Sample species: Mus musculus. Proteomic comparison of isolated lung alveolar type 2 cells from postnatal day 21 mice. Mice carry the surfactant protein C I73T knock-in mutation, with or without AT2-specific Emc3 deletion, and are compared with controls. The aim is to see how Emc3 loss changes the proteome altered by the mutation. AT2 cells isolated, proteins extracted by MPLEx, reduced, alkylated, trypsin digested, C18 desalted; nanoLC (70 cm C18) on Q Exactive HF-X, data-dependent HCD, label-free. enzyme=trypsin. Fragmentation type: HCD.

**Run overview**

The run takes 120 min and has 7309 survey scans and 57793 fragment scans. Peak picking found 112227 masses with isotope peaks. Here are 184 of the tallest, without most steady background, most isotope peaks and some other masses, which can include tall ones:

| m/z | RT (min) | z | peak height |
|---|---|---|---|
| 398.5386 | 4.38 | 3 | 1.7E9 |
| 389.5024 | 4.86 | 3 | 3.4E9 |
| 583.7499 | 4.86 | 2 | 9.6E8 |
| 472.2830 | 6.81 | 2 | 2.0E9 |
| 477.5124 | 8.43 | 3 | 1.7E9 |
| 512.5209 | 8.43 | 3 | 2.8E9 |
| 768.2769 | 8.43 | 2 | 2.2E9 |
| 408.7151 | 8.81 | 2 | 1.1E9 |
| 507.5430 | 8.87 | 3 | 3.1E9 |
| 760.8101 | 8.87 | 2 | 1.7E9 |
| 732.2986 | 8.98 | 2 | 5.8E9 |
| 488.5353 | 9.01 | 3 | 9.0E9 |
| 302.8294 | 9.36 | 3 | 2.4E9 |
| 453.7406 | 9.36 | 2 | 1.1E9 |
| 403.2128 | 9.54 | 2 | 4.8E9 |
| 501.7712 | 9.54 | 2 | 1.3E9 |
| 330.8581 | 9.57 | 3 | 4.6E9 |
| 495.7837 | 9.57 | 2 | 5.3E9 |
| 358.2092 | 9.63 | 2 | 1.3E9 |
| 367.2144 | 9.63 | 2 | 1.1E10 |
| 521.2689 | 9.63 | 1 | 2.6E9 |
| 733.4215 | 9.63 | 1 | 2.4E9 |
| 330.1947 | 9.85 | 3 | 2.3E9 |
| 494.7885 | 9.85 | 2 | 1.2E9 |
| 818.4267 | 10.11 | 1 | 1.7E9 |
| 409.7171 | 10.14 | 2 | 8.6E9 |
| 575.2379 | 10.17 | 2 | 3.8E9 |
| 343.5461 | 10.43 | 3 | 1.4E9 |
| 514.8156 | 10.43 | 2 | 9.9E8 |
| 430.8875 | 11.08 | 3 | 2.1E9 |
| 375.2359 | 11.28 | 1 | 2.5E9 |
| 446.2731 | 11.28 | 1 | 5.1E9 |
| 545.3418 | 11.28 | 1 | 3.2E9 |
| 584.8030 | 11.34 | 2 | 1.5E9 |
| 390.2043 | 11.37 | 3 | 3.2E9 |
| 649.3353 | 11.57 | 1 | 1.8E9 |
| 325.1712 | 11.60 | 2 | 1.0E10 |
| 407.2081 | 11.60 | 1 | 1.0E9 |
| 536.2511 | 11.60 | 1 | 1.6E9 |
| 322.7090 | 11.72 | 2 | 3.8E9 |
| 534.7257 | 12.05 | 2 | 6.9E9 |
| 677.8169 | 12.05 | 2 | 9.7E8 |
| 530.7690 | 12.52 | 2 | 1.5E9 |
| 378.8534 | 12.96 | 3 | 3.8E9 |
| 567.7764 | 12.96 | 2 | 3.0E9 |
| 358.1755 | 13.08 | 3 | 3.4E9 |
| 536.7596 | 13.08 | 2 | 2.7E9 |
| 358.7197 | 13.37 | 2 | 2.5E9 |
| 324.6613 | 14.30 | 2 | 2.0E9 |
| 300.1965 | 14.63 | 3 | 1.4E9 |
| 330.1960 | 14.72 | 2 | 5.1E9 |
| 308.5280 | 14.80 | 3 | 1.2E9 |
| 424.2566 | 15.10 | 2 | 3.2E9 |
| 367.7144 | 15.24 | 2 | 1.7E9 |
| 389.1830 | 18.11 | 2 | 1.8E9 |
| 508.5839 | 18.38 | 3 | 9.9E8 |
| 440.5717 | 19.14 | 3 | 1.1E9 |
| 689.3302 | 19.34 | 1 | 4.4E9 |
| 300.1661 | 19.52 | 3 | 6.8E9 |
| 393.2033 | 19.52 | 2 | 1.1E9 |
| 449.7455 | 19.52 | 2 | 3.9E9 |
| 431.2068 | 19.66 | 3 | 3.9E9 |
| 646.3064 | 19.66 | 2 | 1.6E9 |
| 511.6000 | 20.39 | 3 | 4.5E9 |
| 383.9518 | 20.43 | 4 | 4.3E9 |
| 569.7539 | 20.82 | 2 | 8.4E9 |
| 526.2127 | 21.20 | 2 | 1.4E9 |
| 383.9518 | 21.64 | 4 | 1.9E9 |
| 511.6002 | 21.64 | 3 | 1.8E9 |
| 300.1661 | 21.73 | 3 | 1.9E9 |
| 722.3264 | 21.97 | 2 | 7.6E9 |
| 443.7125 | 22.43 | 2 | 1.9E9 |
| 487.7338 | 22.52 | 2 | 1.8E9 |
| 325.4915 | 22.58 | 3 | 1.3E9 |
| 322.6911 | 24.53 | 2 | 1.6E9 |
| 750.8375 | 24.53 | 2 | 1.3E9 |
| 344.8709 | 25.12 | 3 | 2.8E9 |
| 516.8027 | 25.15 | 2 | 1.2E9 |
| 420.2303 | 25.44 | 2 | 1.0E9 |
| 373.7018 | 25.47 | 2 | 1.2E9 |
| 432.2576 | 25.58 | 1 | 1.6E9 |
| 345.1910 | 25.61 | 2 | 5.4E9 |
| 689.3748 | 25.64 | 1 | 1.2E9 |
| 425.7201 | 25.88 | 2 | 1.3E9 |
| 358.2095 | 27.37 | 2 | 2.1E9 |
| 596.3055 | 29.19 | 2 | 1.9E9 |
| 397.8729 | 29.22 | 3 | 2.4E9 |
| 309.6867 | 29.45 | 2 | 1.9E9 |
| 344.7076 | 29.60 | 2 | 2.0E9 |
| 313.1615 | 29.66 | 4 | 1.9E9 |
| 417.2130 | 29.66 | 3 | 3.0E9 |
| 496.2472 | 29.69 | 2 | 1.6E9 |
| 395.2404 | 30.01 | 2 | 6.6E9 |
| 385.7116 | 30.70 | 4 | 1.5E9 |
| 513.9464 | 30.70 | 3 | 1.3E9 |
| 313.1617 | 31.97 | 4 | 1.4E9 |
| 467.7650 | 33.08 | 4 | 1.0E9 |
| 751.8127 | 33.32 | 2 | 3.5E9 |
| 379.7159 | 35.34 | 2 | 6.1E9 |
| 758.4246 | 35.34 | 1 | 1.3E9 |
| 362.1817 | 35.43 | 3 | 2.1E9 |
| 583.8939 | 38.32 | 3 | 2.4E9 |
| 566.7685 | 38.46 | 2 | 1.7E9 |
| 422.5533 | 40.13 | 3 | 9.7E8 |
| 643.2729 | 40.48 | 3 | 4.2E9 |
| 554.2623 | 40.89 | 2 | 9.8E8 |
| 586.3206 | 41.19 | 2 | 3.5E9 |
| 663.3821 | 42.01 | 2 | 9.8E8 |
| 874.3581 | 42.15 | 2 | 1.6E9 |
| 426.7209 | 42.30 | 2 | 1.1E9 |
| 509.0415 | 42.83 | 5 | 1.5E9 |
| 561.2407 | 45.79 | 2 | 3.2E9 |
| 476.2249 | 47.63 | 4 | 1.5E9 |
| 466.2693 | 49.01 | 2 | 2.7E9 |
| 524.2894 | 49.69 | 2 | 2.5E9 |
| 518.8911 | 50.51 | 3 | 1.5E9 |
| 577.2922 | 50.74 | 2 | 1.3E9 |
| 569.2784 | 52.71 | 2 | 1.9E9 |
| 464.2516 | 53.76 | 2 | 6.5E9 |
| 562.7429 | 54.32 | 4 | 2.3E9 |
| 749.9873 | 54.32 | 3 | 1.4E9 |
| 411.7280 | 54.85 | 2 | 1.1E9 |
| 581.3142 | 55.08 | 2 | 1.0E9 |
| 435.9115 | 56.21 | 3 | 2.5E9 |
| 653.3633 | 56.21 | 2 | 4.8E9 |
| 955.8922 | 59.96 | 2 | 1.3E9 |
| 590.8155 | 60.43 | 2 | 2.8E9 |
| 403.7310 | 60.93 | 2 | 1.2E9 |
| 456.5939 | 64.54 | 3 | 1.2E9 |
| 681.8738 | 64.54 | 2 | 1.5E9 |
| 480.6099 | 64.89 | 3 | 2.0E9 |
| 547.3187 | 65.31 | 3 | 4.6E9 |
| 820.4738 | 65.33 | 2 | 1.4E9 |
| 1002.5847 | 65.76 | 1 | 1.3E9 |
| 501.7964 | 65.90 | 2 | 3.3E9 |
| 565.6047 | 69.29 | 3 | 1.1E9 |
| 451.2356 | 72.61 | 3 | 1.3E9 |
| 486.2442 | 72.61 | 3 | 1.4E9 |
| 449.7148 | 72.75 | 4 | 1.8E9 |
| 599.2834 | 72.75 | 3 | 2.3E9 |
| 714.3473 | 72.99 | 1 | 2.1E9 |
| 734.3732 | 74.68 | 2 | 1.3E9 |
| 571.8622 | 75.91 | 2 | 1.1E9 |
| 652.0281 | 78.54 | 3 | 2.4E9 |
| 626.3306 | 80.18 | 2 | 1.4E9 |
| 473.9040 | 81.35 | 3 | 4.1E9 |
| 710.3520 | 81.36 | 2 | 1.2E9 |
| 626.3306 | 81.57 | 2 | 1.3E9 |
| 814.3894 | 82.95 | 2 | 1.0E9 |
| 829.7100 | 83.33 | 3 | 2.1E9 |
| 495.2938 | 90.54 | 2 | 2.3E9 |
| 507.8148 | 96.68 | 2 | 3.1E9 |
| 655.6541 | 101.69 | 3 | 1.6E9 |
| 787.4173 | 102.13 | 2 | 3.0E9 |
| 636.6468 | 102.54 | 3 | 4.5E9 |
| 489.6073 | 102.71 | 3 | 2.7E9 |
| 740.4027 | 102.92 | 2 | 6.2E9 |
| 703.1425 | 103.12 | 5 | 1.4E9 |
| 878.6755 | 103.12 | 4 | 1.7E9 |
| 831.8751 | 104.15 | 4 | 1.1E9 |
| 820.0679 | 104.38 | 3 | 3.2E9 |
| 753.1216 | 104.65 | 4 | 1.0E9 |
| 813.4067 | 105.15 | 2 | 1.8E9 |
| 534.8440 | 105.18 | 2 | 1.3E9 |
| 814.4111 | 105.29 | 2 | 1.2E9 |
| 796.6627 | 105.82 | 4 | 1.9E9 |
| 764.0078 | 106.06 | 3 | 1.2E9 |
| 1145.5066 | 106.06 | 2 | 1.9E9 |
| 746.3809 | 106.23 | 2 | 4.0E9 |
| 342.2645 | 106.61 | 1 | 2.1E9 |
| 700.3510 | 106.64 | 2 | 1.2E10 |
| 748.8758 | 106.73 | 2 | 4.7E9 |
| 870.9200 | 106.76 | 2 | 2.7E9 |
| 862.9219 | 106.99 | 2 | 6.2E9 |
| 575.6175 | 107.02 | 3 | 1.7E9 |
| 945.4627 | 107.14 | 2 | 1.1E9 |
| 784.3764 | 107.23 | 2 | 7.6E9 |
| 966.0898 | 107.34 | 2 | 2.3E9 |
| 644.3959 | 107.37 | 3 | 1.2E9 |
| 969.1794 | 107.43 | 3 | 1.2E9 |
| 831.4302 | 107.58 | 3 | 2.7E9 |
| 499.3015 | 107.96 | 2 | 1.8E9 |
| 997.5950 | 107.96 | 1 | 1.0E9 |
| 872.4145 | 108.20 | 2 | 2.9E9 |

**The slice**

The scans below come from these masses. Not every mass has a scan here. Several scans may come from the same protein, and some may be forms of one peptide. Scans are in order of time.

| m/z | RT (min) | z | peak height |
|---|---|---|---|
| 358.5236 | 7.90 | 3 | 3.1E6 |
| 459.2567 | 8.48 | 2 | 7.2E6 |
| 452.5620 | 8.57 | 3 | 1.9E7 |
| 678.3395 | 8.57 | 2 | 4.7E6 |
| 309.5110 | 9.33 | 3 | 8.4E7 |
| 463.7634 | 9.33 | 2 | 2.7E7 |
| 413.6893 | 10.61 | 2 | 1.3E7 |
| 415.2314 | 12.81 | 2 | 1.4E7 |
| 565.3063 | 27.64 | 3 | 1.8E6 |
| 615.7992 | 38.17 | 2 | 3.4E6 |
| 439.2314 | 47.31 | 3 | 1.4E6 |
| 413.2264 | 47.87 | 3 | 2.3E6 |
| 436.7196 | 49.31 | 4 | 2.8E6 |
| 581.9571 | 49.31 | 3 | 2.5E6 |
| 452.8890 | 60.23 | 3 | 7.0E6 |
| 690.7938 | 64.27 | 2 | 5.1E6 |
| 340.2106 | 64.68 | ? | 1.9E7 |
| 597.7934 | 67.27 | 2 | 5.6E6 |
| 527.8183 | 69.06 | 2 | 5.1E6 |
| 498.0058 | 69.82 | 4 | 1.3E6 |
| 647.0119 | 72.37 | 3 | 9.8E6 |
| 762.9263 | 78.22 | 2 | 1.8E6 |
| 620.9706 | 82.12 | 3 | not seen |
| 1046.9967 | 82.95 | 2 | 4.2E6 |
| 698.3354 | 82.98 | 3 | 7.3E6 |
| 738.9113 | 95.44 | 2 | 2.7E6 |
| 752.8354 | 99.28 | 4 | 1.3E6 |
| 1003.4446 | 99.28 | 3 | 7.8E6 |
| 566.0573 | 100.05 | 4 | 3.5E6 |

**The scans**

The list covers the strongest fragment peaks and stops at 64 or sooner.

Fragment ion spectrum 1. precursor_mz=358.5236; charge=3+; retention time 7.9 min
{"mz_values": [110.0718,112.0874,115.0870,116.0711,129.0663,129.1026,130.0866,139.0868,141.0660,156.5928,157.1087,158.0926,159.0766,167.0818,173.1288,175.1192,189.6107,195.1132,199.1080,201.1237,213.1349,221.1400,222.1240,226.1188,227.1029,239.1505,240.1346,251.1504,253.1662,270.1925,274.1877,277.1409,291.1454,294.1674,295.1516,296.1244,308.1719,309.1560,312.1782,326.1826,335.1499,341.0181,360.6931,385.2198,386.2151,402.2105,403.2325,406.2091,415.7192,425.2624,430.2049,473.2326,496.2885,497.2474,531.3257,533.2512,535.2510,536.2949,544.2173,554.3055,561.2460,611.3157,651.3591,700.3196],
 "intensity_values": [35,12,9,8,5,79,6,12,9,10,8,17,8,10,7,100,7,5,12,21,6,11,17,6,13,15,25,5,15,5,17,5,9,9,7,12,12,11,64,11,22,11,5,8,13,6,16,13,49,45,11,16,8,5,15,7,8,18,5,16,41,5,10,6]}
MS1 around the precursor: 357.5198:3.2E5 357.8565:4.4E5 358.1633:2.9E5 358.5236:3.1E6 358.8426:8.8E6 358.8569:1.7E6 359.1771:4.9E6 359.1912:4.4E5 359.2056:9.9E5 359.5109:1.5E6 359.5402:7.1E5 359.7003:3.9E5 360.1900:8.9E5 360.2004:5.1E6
Best hit: KDIRPEC[+57.0215]R (very high)
Interpreted peaks: 112.0874 (Imm-R-NH3), 157.1087 (y1-H2O), 158.0926 (y1-NH3), 175.1192 (y1), 226.1188 (b2-H2O), 227.1029 (b2-NH3), 335.1499 (y2), 385.2198 (int DIR), 415.7192 (y6++), 473.2326 (y7++), 496.2885 (b4-NH3), 544.2173 (y4-NH3), 561.2460 (y4), 700.3196 (y5-NH3)

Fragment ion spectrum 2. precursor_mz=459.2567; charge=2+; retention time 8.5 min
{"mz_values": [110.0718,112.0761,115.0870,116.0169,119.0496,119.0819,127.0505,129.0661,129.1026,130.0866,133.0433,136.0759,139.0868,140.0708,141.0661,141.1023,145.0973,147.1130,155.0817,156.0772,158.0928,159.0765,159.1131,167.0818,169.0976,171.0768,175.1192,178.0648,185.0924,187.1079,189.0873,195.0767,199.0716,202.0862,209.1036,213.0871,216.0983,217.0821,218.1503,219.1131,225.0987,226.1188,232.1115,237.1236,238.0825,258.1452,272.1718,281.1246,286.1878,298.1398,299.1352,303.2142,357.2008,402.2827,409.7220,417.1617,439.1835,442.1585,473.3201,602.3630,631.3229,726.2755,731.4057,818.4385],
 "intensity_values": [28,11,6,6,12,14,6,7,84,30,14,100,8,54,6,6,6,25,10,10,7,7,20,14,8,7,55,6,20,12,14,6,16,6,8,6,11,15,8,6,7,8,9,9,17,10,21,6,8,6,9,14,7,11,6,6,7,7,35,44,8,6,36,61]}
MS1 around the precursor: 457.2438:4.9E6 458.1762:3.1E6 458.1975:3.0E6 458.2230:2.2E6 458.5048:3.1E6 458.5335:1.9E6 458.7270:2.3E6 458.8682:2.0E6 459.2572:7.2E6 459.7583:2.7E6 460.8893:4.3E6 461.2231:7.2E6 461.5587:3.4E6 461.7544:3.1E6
Best hit: VSEEAVKR (very high)
Interpreted peaks: 158.0928 (y1-NH3), 159.1131 (a2), 169.0976 (b2-H2O), 175.1192 (y1), 187.1079 (b2), 286.1878 (y2-NH3), 298.1398 (b3-H2O), 303.2142 (y2), 357.2008 (y6-H2O++), 402.2827 (y3), 409.7220 (y7++), 417.1617 (int SEEA), 473.3201 (y4), 602.3630 (y5), 731.4057 (y6), 818.4385 (y7)

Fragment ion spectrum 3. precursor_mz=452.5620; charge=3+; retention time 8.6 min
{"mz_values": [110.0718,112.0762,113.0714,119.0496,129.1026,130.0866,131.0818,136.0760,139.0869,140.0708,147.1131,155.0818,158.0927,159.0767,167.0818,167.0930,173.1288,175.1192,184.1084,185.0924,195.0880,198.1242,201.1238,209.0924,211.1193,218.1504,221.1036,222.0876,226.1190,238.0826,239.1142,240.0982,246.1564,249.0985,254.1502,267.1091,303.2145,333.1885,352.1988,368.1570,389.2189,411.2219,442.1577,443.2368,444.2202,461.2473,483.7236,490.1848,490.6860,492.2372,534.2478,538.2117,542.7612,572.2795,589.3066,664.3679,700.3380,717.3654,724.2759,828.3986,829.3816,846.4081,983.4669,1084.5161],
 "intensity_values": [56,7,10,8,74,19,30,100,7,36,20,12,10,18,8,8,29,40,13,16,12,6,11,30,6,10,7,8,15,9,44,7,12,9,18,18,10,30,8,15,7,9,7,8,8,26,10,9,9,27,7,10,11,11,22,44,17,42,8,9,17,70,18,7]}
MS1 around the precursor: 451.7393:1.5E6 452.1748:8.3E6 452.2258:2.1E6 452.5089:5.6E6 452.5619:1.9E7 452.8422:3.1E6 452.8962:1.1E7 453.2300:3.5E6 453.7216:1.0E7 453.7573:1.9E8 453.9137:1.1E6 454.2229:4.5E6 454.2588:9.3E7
Best hit: ASLTHEQQQSAR (very high)
Interpreted peaks: 110.0718 (Imm-H), 131.0818 (a2), 158.0927 (y1-NH3), 159.0767 (b2), 173.1288 (int SL-CO), 175.1192 (y1), 201.1238 (int SL), 211.1193 (int TH-CO), 221.1036 (int TH-H2O), 239.1142 (int TH), 246.1564 (y2), 249.0985 (int HE-H2O), 254.1502 (b3-H2O), 267.1091 (int HE), 333.1885 (y3), 352.1988 (int LTH), 368.1570 (int THE), 443.2368 (y4-H2O), 444.2202 (y4-NH3), 461.2473 (y4), 483.7236 (y8-NH3++), 492.2372 (y8++), 534.2478 (y9-NH3++), 542.7612 (y9++), 572.2795 (y5-NH3), 589.3066 (y5), 700.3380 (y6-NH3), 717.3654 (y6), 828.3986 (y7-H2O), 829.3816 (y7-NH3), 846.4081 (y7), 983.4669 (y8), 1084.5161 (y9)

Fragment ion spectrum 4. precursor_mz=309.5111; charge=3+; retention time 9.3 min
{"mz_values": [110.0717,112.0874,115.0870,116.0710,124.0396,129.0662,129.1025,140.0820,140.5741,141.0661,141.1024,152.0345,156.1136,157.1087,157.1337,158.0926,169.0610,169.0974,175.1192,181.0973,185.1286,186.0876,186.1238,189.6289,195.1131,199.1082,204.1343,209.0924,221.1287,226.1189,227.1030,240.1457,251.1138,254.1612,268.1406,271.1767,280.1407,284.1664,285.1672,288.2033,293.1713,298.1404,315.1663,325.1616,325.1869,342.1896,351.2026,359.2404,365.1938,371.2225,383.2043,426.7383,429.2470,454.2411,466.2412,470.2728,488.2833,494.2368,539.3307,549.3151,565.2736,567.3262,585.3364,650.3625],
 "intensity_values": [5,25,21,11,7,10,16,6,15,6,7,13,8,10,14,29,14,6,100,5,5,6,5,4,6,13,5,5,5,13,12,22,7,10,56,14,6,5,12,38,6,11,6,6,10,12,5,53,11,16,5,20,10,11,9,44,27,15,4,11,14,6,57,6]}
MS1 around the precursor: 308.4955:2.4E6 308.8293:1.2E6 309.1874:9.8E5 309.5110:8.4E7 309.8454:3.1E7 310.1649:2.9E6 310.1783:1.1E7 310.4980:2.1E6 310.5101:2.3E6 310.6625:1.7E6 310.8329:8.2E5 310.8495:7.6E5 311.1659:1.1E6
Best hit: GQRPEAIR (very high)
Interpreted peaks: 112.0874 (Imm-R-NH3), 157.1087 (y1-H2O), 157.1337 (int AI-CO), 158.0926 (a2), 169.0610 (b2-NH3), 175.1192 (y1), 185.1286 (int AI), 186.0876 (b2), 199.1082 (int PE-CO), 209.0924 (int PE-H2O), 227.1030 (int PE), 254.1612 (int RP), 271.1767 (y2-NH3), 284.1664 (y5-H2O++), 285.1672 (int QR), 288.2033 (y2), 293.1713 (y5++), 298.1404 (int PEA), 325.1616 (b3-NH3), 342.1896 (b3), 359.2404 (y3), 365.1938 (int RPE-H2O), 371.2225 (y6++), 383.2043 (int RPE), 426.7383 (y7-NH3++), 454.2411 (int RPEA), 470.2728 (y4-H2O), 488.2833 (y4), 567.3262 (y5-H2O), 585.3364 (y5)

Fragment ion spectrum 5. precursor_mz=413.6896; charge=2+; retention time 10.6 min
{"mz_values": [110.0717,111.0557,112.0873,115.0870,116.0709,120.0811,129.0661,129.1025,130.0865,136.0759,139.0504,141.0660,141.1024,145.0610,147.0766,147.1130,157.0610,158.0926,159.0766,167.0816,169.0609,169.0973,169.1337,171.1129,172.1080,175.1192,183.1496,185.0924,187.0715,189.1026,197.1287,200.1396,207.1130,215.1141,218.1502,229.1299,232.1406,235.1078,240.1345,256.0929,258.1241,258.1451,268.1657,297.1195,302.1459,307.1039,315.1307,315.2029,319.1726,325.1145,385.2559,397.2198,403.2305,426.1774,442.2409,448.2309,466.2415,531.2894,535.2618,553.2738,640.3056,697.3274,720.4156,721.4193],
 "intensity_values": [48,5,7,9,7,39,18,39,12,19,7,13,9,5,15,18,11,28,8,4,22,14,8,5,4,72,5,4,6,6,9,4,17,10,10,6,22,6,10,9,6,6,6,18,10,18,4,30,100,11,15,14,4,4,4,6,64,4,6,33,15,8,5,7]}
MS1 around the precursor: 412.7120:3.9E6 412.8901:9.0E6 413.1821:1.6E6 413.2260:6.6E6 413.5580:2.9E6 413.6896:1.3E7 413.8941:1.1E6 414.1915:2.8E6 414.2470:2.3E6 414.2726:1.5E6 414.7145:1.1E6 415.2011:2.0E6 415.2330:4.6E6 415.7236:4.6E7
Best hit: EGSSFSGR (very high)
Interpreted peaks: 112.0873 (Imm-R-NH3), 120.0811 (Imm-F), 145.0610 (int GS), 158.0926 (y1-NH3), 159.0766 (a2), 169.0609 (b2-H2O), 175.1192 (y1), 187.0715 (b2), 207.1130 (int SF-CO), 215.1141 (y2-NH3), 232.1406 (y2), 235.1078 (int SF), 256.0929 (b3-H2O), 302.1459 (y3-NH3), 319.1726 (y3), 448.2309 (y4-H2O), 466.2415 (y4), 535.2618 (y5-H2O), 553.2738 (y5), 640.3056 (y6), 697.3274 (y7)

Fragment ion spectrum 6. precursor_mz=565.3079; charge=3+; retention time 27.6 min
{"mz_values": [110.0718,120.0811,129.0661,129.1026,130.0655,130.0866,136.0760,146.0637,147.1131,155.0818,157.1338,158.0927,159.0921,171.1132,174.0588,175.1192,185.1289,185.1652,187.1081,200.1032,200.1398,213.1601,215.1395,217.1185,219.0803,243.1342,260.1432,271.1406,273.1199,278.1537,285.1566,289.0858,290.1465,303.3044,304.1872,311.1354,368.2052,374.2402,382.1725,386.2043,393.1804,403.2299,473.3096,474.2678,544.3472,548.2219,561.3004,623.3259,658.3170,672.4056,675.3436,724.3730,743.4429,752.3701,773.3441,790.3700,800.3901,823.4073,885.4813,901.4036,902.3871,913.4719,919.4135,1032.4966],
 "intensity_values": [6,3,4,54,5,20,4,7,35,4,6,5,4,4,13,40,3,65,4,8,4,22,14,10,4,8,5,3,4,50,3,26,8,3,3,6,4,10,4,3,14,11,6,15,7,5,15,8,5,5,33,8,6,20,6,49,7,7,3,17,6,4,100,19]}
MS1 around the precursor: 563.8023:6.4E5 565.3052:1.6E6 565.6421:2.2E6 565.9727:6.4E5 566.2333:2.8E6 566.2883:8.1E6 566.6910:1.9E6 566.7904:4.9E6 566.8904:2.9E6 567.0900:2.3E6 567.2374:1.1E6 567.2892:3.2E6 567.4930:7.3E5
Best hit: RPGGPTGEAQAQAVNIK (high)
Interpreted peaks: 129.1026 (y1-H2O), 130.0866 (y1-NH3), 147.1131 (y1), 368.2052 (b4), 374.2402 (y3), 473.3096 (y4), 544.3472 (y5), 623.3259 (b7), 672.4056 (y6), 724.3730 (a8), 743.4429 (y7), 752.3701 (b8), 823.4073 (b9)
Likely also present: VLEDNSALDR, charge 2, m/z 566.29; its peaks: 175.1192 (y1), 213.1601 (b2), 290.1465 (y2), 403.2299 (y3), 474.2678 (y4), 561.3004 (y5), 675.3436 (y6), 790.3700 (y7), 919.4135 (y8), 1032.4966 (y9)

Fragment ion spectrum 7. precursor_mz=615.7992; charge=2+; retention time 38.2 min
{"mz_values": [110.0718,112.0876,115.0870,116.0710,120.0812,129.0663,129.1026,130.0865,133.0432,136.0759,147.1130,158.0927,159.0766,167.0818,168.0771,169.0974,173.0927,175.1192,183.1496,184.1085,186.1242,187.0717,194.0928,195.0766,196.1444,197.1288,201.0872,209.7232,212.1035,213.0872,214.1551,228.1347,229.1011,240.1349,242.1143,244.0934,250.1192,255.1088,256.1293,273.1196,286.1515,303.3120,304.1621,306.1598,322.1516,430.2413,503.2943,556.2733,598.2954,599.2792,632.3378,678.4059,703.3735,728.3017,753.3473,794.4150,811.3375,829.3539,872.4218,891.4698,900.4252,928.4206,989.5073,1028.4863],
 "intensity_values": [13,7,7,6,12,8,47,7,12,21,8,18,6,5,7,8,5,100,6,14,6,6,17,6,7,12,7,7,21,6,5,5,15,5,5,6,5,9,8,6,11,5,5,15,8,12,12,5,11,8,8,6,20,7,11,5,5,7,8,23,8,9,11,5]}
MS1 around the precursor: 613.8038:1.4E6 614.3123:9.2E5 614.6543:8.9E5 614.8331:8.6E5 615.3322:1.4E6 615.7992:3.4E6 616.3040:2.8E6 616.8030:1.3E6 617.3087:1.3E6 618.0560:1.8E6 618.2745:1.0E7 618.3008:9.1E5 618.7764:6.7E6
Best hit: C[+39.9949]IDRAETVQR (moderate)
Interpreted peaks: 112.0876 (Imm-R-NH3), 158.0927 (y1-NH3), 175.1192 (y1), 229.1011 (a2), 286.1515 (y2-NH3), 430.2413 (y7++), 503.2943 (y4), 632.3378 (y5), 703.3735 (y6), 728.3017 (b6), 811.3375 (b7-H2O), 829.3539 (b7), 900.4252 (a8), 928.4206 (b8)

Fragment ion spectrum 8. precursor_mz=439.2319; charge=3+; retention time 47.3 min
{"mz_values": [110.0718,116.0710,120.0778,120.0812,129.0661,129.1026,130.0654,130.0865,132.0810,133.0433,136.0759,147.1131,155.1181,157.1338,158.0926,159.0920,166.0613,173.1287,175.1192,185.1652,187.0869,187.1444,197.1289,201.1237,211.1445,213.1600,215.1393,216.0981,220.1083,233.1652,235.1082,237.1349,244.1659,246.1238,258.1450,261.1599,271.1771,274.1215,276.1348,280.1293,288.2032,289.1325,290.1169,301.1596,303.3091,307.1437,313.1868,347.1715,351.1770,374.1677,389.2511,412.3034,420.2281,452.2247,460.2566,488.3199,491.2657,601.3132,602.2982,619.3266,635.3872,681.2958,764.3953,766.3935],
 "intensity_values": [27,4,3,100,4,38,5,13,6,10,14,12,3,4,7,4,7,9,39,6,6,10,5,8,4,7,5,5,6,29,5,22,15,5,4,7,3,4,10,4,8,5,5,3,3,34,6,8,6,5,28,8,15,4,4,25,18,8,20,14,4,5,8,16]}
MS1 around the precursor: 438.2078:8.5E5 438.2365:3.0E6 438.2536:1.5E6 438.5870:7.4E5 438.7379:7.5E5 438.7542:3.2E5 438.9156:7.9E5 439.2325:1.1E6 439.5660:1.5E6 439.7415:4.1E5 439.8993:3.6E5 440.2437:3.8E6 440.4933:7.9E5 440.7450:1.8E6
Best hit: VHNTNDFVTLR (very high)
Interpreted peaks: 110.0718 (Imm-H), 120.0812 (Imm-F), 158.0926 (y1-NH3), 175.1192 (y1), 237.1349 (b2), 271.1771 (y2-NH3), 288.2032 (y2), 351.1770 (b3), 389.2511 (y3), 452.2247 (b4), 488.3199 (y4), 635.3872 (y5), 681.2958 (b6)

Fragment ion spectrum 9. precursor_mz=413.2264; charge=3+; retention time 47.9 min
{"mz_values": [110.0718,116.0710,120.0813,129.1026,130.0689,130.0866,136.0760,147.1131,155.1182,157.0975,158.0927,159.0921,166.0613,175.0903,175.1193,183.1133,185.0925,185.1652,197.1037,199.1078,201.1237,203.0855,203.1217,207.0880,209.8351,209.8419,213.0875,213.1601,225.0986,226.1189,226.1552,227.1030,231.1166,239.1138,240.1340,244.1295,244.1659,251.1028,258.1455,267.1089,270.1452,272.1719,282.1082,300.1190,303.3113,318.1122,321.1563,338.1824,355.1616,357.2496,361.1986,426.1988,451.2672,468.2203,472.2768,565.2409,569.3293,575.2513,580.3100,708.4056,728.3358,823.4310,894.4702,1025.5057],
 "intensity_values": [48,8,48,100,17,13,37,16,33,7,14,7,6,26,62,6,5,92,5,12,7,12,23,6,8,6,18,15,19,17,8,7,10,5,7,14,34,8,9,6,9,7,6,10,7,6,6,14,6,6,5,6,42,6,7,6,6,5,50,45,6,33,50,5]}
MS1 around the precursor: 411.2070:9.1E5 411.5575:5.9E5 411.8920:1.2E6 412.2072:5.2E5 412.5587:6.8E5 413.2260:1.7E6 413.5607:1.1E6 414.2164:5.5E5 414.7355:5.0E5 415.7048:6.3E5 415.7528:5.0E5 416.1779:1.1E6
Best hit: LVMADKELYR (very high)
Interpreted peaks: 136.0760 (Imm-Y), 158.0927 (y1-NH3), 175.0903 (int MA-CO), 175.1193 (y1), 185.1652 (a2), 203.0855 (int MA), 203.1217 (int VM-CO), 213.1601 (b2), 231.1166 (int VM), 240.1340 (int KE-H2O), 244.1295 (int DK), 258.1455 (int KE), 318.1122 (int MAD), 321.1563 (y2-NH3), 338.1824 (y2), 451.2672 (y3), 580.3100 (y4), 708.4056 (y5), 823.4310 (y6), 894.4702 (y7), 1025.5057 (y8)

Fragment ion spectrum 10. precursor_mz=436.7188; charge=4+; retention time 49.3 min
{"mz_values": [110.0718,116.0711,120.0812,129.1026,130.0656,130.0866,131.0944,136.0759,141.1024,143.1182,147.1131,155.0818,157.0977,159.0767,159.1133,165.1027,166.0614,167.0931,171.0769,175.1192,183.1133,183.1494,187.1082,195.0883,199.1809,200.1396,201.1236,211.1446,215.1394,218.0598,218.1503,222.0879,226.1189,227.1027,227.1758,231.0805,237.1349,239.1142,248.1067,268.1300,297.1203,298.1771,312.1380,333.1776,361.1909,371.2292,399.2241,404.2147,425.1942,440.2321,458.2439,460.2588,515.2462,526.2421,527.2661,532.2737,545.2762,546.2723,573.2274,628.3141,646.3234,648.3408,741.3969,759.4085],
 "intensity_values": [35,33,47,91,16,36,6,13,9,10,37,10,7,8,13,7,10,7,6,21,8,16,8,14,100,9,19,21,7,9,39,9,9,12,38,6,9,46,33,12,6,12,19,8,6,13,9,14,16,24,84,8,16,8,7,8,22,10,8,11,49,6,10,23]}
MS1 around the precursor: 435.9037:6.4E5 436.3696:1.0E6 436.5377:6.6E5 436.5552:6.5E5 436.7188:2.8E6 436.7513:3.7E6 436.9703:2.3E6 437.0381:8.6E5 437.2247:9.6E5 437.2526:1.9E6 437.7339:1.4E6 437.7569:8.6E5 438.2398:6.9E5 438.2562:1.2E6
Best hit: THWTLDKC[+57.0215]GIQADAK (very high)
Interpreted peaks: 110.0718 (Imm-H), 129.1026 (y1-H2O), 130.0866 (y1-NH3), 147.1131 (y1), 167.0931 (y3++), 200.1396 (y2-H2O), 201.1236 (y2-NH3), 218.1503 (y2), 239.1142 (b2), 333.1776 (y3), 404.2147 (y4), 425.1942 (b3), 515.2462 (y5-NH3), 526.2421 (b4), 532.2737 (y5)

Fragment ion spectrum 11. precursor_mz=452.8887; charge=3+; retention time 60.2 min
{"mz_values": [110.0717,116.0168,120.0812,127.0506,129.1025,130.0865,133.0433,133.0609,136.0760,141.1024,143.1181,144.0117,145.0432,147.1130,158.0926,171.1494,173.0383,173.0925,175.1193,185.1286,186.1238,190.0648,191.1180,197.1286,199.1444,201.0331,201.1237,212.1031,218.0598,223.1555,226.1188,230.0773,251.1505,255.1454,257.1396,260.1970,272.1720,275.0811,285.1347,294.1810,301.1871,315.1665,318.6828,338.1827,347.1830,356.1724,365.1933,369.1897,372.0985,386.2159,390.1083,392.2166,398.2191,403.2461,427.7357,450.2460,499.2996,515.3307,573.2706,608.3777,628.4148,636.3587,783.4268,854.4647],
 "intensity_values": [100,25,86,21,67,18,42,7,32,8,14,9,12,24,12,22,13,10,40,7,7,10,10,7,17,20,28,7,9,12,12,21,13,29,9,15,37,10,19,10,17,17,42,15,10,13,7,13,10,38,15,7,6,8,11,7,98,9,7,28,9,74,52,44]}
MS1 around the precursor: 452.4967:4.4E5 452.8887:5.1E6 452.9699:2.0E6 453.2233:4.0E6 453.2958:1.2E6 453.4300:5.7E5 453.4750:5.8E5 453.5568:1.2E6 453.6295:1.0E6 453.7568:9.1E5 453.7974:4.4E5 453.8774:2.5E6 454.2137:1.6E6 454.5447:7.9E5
Best hit: C[+57.0215]GGDIAFHLNPR (very high)
Interpreted peaks: 110.0717 (Imm-H), 120.0812 (Imm-F), 133.0433 (a1), 158.0926 (y1-NH3), 175.1193 (y1), 185.1286 (int IA), 190.0648 (a2), 212.1031 (int NP), 218.0598 (b2), 223.1555 (int HL-CO), 230.0773 (int GGD), 251.1505 (int HL), 255.1454 (y2-NH3), 257.1396 (int FH-CO), 272.1720 (y2), 275.0811 (b3), 285.1347 (int FH), 318.6828 (y5++), 356.1724 (int AFH), 365.1933 (int HLN), 369.1897 (y3-NH3), 372.0985 (b4-H2O), 386.2159 (y3), 390.1083 (b4), 392.2166 (y6++), 398.2191 (int FHL), 427.7357 (y7++), 499.2996 (y4), 636.3587 (y5), 783.4268 (y6), 854.4647 (y7)

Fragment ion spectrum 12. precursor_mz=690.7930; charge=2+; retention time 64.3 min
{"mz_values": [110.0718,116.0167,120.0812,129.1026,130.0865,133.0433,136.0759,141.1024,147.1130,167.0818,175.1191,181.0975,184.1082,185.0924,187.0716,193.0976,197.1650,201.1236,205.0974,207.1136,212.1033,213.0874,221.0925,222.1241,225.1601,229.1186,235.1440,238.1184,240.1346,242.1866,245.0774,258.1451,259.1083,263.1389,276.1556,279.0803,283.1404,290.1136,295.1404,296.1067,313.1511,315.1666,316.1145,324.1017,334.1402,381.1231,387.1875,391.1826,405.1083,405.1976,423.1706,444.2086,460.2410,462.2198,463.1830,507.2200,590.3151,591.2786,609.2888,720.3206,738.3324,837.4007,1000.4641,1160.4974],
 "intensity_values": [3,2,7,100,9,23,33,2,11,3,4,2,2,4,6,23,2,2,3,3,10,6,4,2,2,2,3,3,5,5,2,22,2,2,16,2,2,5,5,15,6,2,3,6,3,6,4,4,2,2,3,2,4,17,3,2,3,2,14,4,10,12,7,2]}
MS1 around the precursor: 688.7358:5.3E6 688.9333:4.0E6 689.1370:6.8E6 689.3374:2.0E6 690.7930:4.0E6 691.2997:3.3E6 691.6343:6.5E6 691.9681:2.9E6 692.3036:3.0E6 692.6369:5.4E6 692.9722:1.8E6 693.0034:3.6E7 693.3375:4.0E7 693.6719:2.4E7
Best hit: GYC[+57.0215]YVEFGEEK (very high)
Interpreted peaks: 120.0812 (Imm-F), 129.1026 (y1-H2O), 130.0865 (y1-NH3), 133.0433 (Imm-C(cam)), 136.0759 (Imm-Y), 147.1130 (y1), 187.0716 (int GE), 193.0976 (a2), 201.1236 (int VE-CO), 205.0974 (int FG), 221.0925 (b2), 229.1186 (int VE), 235.1440 (int YV-CO), 258.1451 (y2-H2O), 263.1389 (int YV), 276.1556 (y2), 296.1067 (int YC[+57.0215]-CO), 316.1145 (int GEE), 324.1017 (int YC[+57.0215]), 334.1402 (int EFG), 381.1231 (b3), 387.1875 (y3-H2O), 405.1976 (y3), 423.1706 (int C[+57.0215]YV), 444.2086 (y4-H2O), 462.2198 (y4), 463.1830 (int EFGE), 591.2786 (y5-H2O), 609.2888 (y5), 720.3206 (y6-H2O), 738.3324 (y6), 837.4007 (y7), 1000.4641 (y8), 1160.4974 (y9)

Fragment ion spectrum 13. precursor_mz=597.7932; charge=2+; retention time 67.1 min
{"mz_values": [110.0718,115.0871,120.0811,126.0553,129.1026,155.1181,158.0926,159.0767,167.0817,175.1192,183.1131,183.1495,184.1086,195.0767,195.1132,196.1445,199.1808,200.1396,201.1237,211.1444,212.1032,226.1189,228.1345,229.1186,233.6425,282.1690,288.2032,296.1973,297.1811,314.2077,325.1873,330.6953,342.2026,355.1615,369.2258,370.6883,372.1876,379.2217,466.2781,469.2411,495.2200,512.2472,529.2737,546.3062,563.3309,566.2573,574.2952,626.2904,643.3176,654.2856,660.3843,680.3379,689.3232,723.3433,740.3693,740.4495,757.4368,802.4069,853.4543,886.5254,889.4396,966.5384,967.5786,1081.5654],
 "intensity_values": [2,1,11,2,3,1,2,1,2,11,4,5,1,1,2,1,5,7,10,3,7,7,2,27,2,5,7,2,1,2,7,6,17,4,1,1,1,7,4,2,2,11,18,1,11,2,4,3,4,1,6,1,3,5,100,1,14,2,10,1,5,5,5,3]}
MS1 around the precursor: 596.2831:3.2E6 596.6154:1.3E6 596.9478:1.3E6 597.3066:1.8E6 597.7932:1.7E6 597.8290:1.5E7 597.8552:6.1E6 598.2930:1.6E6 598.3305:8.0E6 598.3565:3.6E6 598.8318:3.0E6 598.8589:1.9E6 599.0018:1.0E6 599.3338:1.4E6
Best hit: TGFSLDNGDLR (high)
Interpreted peaks: 120.0811 (Imm-F), 158.0926 (y1-NH3), 159.0767 (b2), 175.1192 (y1), 288.2032 (y2), 574.2952 (y5), 689.3232 (y6), 802.4069 (y7), 889.4396 (y8)
Likely also present: IDIIPNPQER, charge 2, m/z 597.83; its peaks: 229.1186 (b2), 342.2026 (b3), 529.2737 (y4), 643.3176 (y5), 740.3693 (y6), 853.4543 (y7), 966.5384 (y8), 1081.5654 (y9)

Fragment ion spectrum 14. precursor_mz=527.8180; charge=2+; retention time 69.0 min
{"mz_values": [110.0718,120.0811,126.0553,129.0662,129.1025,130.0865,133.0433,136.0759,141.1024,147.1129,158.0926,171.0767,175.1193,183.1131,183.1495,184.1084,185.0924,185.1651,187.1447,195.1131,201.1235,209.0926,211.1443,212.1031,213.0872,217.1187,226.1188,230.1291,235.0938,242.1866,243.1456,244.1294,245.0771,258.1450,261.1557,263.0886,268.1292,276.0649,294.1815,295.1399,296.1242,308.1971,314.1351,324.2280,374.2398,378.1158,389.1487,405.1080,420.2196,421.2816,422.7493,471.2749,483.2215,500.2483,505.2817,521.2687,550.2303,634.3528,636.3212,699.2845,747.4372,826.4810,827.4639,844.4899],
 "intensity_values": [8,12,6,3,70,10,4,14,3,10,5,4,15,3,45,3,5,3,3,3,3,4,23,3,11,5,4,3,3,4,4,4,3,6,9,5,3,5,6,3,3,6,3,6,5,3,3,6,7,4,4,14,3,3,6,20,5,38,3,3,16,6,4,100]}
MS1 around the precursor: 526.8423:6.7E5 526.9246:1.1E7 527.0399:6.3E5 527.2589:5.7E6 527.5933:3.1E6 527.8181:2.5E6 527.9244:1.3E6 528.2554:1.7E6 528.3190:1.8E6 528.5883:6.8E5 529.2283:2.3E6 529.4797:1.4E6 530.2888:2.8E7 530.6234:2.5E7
Best hit: LPPILTSASR (very high)
Interpreted peaks: 158.0926 (y1-NH3), 175.1193 (y1), 183.1495 (a2), 195.1131 (int PP), 211.1443 (b2), 308.1971 (b3), 324.2280 (int PIL), 420.2196 (y4), 421.2816 (b4), 422.7493 (y8++), 471.2749 (y9++), 521.2687 (y5), 634.3528 (y6), 747.4372 (y7), 826.4810 (y8-H2O), 827.4639 (y8-NH3), 844.4899 (y8)
Likely also present: NKEQLSDMMMINK, charge 3, m/z 527.92; its peaks: 147.1129 (y1), 243.1456 (b2), 261.1557 (y2), 374.2398 (y3), 500.2483 (b4), 505.2817 (y4), 636.3212 (y5)

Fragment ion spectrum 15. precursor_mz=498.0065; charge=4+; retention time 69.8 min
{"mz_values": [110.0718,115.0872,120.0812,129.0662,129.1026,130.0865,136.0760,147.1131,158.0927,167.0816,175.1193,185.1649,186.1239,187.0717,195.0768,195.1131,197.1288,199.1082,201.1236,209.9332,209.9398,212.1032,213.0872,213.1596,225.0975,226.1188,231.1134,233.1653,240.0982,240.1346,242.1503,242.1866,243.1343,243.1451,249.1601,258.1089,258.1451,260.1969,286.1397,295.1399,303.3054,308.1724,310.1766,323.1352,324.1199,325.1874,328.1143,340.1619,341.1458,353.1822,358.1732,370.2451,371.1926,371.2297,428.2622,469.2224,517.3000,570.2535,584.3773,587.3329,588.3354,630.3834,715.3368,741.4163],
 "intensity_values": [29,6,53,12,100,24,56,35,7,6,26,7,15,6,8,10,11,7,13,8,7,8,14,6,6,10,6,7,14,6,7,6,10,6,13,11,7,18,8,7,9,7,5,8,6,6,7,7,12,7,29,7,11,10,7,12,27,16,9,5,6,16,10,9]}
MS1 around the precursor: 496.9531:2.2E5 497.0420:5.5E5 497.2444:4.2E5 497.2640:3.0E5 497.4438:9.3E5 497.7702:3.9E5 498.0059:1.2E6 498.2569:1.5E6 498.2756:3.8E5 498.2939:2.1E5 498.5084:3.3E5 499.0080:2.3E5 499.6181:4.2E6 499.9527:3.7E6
Best hit: KNDPDAGKEFEQIEQLK (high)
Interpreted peaks: 120.0812 (Imm-F), 129.1026 (y1-H2O), 130.0865 (y1-NH3), 147.1131 (y1), 226.1188 (b2-NH3), 242.1866 (y2-H2O), 243.1451 (b2), 260.1969 (y2), 328.1143 (int DPD), 340.1619 (b3-H2O), 341.1458 (b3-NH3), 353.1822 (int EQI-H2O), 358.1732 (b3), 370.2451 (y3-H2O), 371.1926 (int EQI), 371.2297 (y3-NH3), 469.2224 (b9-H2O++), 517.3000 (y4), 570.2535 (b5), 630.3834 (y5), 741.4163 (y6-NH3)

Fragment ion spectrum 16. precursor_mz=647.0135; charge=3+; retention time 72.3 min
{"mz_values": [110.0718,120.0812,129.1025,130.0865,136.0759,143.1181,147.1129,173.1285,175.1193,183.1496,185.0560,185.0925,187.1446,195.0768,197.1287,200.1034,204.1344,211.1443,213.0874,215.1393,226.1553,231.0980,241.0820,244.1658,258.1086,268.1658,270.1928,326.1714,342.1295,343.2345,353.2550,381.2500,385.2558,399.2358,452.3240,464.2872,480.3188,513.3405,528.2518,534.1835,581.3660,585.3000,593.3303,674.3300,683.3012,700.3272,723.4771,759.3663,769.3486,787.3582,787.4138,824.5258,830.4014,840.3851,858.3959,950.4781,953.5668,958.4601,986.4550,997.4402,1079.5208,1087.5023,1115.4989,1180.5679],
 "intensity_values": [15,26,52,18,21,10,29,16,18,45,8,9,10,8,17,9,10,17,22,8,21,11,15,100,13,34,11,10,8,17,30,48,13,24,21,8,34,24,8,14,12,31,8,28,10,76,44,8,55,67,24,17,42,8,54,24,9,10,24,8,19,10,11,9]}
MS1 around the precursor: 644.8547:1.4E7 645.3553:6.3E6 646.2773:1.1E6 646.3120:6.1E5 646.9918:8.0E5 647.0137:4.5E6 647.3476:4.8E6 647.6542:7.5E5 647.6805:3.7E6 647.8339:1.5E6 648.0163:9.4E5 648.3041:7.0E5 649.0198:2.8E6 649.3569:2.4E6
Best hit: RLEGEDSAQETPIGLVPK (very high)
Interpreted peaks: 129.1025 (y1-H2O), 130.0865 (y1-NH3), 147.1129 (y1), 183.1496 (int PI-CO), 197.1287 (int VP), 200.1034 (int AQ), 211.1443 (int PI), 213.0874 (int ET-H2O), 226.1553 (y2-H2O), 231.0980 (int ET), 244.1658 (y2), 258.1086 (int QE), 268.1658 (int PIG), 270.1928 (b2), 343.2345 (y3), 381.2500 (int PIGL), 399.2358 (b3), 480.3188 (int PIGLV), 513.3405 (y5), 585.3000 (b5), 683.3012 (b6-NH3), 700.3272 (b6), 723.4771 (y7), 759.3663 (a7), 769.3486 (b7-H2O), 787.3582 (b7), 824.5258 (y8), 830.4014 (a8), 840.3851 (b8-H2O), 858.3959 (b8), 953.5668 (y9), 958.4601 (a9), 986.4550 (b9), 1087.5023 (a10), 1115.4989 (b10)

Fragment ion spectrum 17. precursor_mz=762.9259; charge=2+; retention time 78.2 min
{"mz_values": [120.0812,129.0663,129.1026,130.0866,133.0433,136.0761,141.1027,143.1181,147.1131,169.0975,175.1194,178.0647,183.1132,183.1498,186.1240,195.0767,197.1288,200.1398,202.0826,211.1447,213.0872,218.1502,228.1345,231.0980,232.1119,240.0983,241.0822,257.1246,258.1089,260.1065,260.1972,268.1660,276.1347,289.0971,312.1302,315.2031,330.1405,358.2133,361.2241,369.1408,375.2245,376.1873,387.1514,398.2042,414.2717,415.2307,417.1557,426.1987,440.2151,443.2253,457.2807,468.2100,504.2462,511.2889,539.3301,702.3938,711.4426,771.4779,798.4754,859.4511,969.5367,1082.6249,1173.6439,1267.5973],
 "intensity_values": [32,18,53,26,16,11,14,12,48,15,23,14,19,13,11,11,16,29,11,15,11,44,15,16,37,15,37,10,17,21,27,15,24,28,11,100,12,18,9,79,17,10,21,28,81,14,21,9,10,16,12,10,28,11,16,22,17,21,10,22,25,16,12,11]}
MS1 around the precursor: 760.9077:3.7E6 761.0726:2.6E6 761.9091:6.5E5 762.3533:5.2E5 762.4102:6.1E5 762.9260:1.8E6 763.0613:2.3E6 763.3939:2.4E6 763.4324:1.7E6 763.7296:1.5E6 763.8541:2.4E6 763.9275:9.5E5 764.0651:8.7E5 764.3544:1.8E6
Best hit: AGSNILGNSPSLPVAK (very high)
Interpreted peaks: 129.0663 (b2), 129.1026 (y1-H2O), 130.0866 (y1-NH3), 147.1131 (y1), 200.1398 (y2-H2O), 218.1502 (y2), 268.1660 (int PVA), 312.1302 (b4-H2O), 330.1405 (b4), 414.2717 (y4), 415.2307 (a5), 426.1987 (b5-NH3), 443.2253 (b5), 711.4426 (y7), 798.4754 (y8), 969.5367 (y10), 1082.6249 (y11)

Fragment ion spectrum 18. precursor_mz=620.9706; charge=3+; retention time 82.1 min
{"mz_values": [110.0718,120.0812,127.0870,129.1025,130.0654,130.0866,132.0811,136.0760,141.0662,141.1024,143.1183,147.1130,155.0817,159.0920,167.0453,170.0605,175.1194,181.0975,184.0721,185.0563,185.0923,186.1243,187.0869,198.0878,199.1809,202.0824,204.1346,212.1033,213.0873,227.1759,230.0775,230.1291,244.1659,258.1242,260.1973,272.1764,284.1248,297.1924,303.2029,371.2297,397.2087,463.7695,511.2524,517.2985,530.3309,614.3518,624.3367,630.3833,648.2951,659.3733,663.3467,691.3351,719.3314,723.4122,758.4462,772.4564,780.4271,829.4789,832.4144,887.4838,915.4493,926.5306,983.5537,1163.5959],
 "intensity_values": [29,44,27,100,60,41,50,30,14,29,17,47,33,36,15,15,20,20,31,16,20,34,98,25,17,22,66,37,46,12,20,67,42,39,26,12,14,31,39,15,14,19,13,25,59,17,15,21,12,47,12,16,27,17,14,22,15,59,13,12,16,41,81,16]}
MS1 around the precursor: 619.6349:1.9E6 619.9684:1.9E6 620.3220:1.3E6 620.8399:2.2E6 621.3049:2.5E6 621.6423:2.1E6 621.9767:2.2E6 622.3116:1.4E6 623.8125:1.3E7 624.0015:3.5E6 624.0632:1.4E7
Against scan 15, the neutral mass is about 128.11 Da lighter. Recurring here: that scan's y1, y2, y4 and y5.
Best hit: NDPDAGKEFEQIEQLK (very high)
Interpreted peaks: 120.0812 (Imm-F), 129.1025 (y1-H2O), 130.0866 (y1-NH3), 147.1130 (y1), 202.0824 (a2), 230.0775 (b2), 260.1973 (y2), 371.2297 (y3-NH3), 517.2985 (y4), 630.3833 (y5), 758.4462 (y6), 887.4838 (y7), 1163.5959 (y9)
Likely also present: AWGPGLEGGIVGK, charge 2, m/z 620.84; its peaks: 204.1346 (y2), 258.1242 (b2), 303.2029 (y3), 530.3309 (y6), 659.3733 (y7), 772.4564 (y8), 829.4789 (y9), 926.5306 (y10), 983.5537 (y11)

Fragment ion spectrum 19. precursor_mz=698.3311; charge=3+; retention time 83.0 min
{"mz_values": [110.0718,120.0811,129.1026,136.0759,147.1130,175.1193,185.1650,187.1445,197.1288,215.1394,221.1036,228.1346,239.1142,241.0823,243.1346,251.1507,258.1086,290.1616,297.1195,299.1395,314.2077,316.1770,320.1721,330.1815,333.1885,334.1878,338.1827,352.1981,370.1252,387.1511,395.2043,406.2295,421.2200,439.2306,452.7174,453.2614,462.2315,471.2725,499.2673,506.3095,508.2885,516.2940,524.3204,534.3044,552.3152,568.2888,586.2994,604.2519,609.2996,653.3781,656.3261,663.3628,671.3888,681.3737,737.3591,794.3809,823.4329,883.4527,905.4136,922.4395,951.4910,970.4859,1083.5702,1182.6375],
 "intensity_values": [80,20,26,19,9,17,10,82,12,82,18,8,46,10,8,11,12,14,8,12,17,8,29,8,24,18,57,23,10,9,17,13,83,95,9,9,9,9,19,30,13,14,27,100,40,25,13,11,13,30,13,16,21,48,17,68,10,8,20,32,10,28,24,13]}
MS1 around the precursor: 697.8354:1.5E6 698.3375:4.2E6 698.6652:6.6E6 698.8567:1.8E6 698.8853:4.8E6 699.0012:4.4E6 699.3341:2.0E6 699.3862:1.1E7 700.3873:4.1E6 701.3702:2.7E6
Best hit: QEELESVEAGVQGGAFEGTR (high)
Interpreted peaks: 120.0811 (Imm-F), 175.1193 (y1), 241.0823 (b2-NH3), 258.1086 (b2), 333.1885 (y3), 370.1252 (b3-NH3), 387.1511 (b3), 452.7174 (y9-H2O++), 462.2315 (y4), 609.2996 (y5), 737.3591 (y7), 794.3809 (y8), 905.4136 (y9-NH3), 922.4395 (y9)

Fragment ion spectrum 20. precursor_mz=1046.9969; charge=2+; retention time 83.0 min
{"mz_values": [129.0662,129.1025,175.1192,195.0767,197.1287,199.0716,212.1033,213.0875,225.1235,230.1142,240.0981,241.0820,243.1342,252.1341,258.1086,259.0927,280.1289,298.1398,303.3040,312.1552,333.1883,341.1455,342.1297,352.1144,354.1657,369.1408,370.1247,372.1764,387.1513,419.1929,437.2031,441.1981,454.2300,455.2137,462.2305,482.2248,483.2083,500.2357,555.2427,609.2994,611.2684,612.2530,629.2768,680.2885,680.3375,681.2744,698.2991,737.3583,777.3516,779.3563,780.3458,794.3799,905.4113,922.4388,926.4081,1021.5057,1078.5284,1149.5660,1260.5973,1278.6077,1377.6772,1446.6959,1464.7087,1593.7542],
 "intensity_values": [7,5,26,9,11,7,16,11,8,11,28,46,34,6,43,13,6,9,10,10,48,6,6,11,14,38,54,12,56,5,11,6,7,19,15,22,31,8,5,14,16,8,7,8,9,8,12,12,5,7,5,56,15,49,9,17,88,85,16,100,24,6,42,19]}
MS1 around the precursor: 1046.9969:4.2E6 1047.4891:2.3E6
Same neutral mass as scan 19, at another charge and at about the same time. The peaks in common include that scan's b3, y1, y3, y4, y5, y7, y8 and y9.
Best hit: QEELESVEAGVQGGAFEGTR (very high)
Interpreted peaks: 129.0662 (int AG), 175.1192 (y1), 225.1235 (int EL-H2O), 230.1142 (a2), 240.0981 (b2-H2O), 241.0820 (b2-NH3), 243.1342 (int EL), 258.1086 (b2), 259.0927 (int EE), 333.1883 (y3), 354.1657 (int EEL-H2O), 369.1408 (b3-H2O), 370.1247 (b3-NH3), 372.1764 (int EEL), 387.1513 (b3), 462.2305 (y4), 482.2248 (b4-H2O), 483.2083 (b4-NH3), 500.2357 (b4), 609.2994 (y5), 611.2684 (b5-H2O), 612.2530 (b5-NH3), 629.2768 (b5), 680.3375 (y6), 698.2991 (b6-H2O), 737.3583 (y7), 777.3516 (y8-NH3), 794.3799 (y8), 905.4113 (y9-NH3), 922.4388 (y9), 926.4081 (b8-H2O), 1021.5057 (y10), 1078.5284 (y11), 1149.5660 (y12), 1260.5973 (y13-H2O), 1278.6077 (y13), 1377.6772 (y14), 1446.6959 (y15-H2O), 1464.7087 (y15), 1593.7542 (y16)

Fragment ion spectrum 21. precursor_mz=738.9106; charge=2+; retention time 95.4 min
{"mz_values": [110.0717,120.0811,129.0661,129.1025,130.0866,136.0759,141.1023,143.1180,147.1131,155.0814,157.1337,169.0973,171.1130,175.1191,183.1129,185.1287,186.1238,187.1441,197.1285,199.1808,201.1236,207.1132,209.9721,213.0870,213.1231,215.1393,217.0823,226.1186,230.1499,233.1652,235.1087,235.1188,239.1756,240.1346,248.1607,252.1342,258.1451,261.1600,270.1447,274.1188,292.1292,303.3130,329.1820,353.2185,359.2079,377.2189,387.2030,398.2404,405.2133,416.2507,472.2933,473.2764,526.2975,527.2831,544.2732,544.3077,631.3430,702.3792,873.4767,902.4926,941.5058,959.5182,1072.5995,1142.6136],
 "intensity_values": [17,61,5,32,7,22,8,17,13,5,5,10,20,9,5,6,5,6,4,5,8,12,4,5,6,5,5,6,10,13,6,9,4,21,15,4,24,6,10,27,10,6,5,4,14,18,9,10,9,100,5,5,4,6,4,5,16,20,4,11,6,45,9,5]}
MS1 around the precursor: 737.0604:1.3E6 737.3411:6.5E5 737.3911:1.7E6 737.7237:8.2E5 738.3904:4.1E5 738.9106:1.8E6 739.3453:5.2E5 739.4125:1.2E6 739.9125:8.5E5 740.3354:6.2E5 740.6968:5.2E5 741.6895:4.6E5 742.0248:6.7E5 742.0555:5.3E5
Best hit: IGSFLGSLASQPATK (very high)
Interpreted peaks: 120.0811 (Imm-F), 129.1025 (y1-H2O), 130.0866 (y1-NH3), 141.1023 (int PA-CO), 143.1180 (a2), 147.1131 (y1), 157.1337 (int LA-CO), 169.0973 (int PA), 171.1130 (b2), 183.1129 (int SL-H2O), 185.1287 (int LA), 201.1236 (int SL), 207.1132 (int SF-CO), 226.1186 (int QP), 230.1499 (a3), 233.1652 (int FL-CO), 235.1087 (int SF), 240.1346 (b3-H2O), 248.1607 (y2), 252.1342 (int PAT-H2O), 258.1451 (b3), 261.1600 (int FL), 270.1447 (int PAT), 274.1188 (int GSF-H2O), 292.1292 (int GSF), 329.1820 (int GSLA), 377.2189 (a4), 387.2030 (b4-H2O), 398.2404 (y4-H2O), 405.2133 (b4), 416.2507 (y4), 526.2975 (y5-H2O), 527.2831 (y5-NH3), 544.3077 (y5), 631.3430 (y6), 702.3792 (y7), 902.4926 (y9), 941.5058 (y10-H2O), 959.5182 (y10), 1072.5995 (y11)

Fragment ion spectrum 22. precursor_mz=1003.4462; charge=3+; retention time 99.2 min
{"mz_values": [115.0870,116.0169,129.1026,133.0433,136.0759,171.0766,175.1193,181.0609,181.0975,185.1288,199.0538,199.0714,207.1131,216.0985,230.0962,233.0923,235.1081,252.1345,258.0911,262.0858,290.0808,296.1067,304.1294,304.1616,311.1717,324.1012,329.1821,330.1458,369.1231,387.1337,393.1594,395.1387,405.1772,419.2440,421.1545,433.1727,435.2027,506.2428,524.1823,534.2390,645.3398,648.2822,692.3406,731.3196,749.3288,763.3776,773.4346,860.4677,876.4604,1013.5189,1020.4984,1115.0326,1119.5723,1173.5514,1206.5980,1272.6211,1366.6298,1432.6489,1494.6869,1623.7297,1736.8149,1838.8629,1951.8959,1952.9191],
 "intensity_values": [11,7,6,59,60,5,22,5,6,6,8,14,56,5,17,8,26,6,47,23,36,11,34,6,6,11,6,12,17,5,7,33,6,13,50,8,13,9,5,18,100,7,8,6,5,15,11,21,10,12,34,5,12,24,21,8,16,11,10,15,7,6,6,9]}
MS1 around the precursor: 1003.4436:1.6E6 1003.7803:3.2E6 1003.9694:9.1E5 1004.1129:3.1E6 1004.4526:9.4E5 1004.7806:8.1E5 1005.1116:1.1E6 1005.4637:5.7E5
Best hit: AYC[+57.0215]EPC[+57.0215]YINTLEQC[+57.0215]SVC[+57.0215]SKPIMER (very high)
Interpreted peaks: 133.0433 (Imm-C(cam)), 136.0759 (Imm-Y), 175.1193 (y1), 207.1131 (a2), 216.0985 (int NT), 230.0962 (int PC[+57.0215]-CO), 235.1081 (b2), 258.0911 (int PC[+57.0215]), 262.0858 (int C[+57.0215]E-CO), 290.0808 (int C[+57.0215]E), 296.1067 (int YC[+57.0215]-CO), 304.1616 (y2), 311.1717 (int INT-H2O), 324.1012 (int YC[+57.0215]), 329.1821 (int INT), 369.1231 (int C[+57.0215]EP-H2O), 387.1337 (int C[+57.0215]EP), 395.1387 (b3), 421.1545 (int PC[+57.0215]Y), 435.2027 (y3), 524.1823 (b4), 534.2390 (int PC[+57.0215]YI), 645.3398 (y5), 648.2822 (int PC[+57.0215]YIN), 749.3288 (int PC[+57.0215]YINT), 773.4346 (y6), 860.4677 (y7), 1020.4984 (y8), 1119.5723 (y9), 1206.5980 (y10), 1366.6298 (y11), 1494.6869 (y12), 1623.7297 (y13), 1736.8149 (y14), 1951.8959 (y16)

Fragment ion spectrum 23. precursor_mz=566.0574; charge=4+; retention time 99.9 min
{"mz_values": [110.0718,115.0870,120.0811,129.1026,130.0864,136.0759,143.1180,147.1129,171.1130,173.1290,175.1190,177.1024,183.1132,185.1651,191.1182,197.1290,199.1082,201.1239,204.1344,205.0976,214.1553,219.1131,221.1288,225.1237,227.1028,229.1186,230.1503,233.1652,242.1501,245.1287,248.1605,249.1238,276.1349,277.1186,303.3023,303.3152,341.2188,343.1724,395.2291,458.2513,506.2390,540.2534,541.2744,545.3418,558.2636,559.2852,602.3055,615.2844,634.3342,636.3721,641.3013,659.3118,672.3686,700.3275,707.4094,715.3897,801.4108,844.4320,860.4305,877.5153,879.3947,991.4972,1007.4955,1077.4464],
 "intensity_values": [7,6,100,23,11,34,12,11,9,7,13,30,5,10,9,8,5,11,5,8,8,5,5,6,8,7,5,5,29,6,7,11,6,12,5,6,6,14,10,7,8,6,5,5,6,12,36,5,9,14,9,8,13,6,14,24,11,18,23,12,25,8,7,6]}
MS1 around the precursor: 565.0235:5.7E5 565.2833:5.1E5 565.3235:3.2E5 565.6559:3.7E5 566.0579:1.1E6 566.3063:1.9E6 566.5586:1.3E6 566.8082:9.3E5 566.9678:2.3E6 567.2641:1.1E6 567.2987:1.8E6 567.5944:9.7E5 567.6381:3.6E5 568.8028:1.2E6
Best hit: KSQASGIEVIQLFPEKGNMGK (high)
Interpreted peaks: 120.0811 (Imm-F), 129.1026 (y1-H2O), 130.0864 (y1-NH3), 147.1129 (y1), 199.1082 (b2-NH3), 204.1344 (y2), 341.2188 (int VIQ), 506.2390 (y5), 541.2744 (b6-H2O), 559.2852 (b6), 634.3342 (y6), 672.3686 (b7), 801.4108 (b8), 860.4305 (y8), 1007.4955 (y9)

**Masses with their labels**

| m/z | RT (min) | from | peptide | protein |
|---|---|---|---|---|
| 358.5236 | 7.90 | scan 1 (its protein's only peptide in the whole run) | KDIRPEC[+57.0215]R | Nfic (rests on one peptide) |
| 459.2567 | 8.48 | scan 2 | VSEEAVKR | Ppm1b |
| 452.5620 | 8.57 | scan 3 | ASLTHEQQQSAR | Chchd6 |
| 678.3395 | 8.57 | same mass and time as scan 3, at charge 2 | ASLTHEQQQSAR | Chchd6 |
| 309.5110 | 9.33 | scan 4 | GQRPEAIR | Ehd2 |
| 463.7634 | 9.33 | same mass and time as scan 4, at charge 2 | GQRPEAIR | Ehd2 |
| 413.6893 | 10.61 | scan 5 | EGSSFSGR | Apmap |
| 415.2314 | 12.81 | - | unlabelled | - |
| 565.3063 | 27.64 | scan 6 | RPGGPTGEAQAQAVNIK | Llgl2 |
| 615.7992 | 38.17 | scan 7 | C[+39.9949]IDRAETVQR (uncertain) | Spata18, if the peptide is right |
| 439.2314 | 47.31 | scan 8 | VHNTNDFVTLR | Sorl1 |
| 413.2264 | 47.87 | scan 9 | LVMADKELYR | Nelfb (or a close relative) |
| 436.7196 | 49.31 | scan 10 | THWTLDKC[+57.0215]GIQADAK | Fermt2 |
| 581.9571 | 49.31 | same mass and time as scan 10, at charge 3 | THWTLDKC[+57.0215]GIQADAK | Fermt2 |
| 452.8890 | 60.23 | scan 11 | C[+57.0215]GGDIAFHLNPR | Lgals9 |
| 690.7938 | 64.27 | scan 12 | GYC[+57.0215]YVEFGEEK | Sart3 |
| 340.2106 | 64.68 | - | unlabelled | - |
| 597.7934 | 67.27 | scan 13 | TGFSLDNGDLR | Nsfl1c |
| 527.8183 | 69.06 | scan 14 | LPPILTSASR | Coasy |
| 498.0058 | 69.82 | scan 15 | KNDPDAGKEFEQIEQLK | Emb |
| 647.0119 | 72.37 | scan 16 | RLEGEDSAQETPIGLVPK | Pck2 |
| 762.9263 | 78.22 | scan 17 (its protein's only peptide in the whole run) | AGSNILGNSPSLPVAK | Tmprss4 (rests on one peptide) |
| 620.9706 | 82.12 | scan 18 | NDPDAGKEFEQIEQLK | Emb |
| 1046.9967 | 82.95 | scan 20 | QEELESVEAGVQGGAFEGTR | Ehd2 |
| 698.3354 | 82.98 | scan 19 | QEELESVEAGVQGGAFEGTR | Ehd2 |
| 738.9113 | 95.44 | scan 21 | IGSFLGSLASQPATK | Acat1 |
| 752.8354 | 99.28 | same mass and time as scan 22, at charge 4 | AYC[+57.0215]EPC[+57.0215]YINTLEQC[+57.0215]SVC[+57.0215]SKPIMER | Lpp |
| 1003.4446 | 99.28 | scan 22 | AYC[+57.0215]EPC[+57.0215]YINTLEQC[+57.0215]SVC[+57.0215]SKPIMER | Lpp |
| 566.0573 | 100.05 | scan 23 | KSQASGIEVIQLFPEKGNMGK | Aifm1 |

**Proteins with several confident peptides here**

- Scans 4, 19 and 20: 2 peptides of EH domain-containing protein 2 (Ehd2, Q8BH64). These scans cover residues 12-19 and 399-418 of its 543 residues.
- Scans 15 and 18: 2 peptides of Embigin (Emb, P21995). These scans cover residues 292-308 of its 330 residues.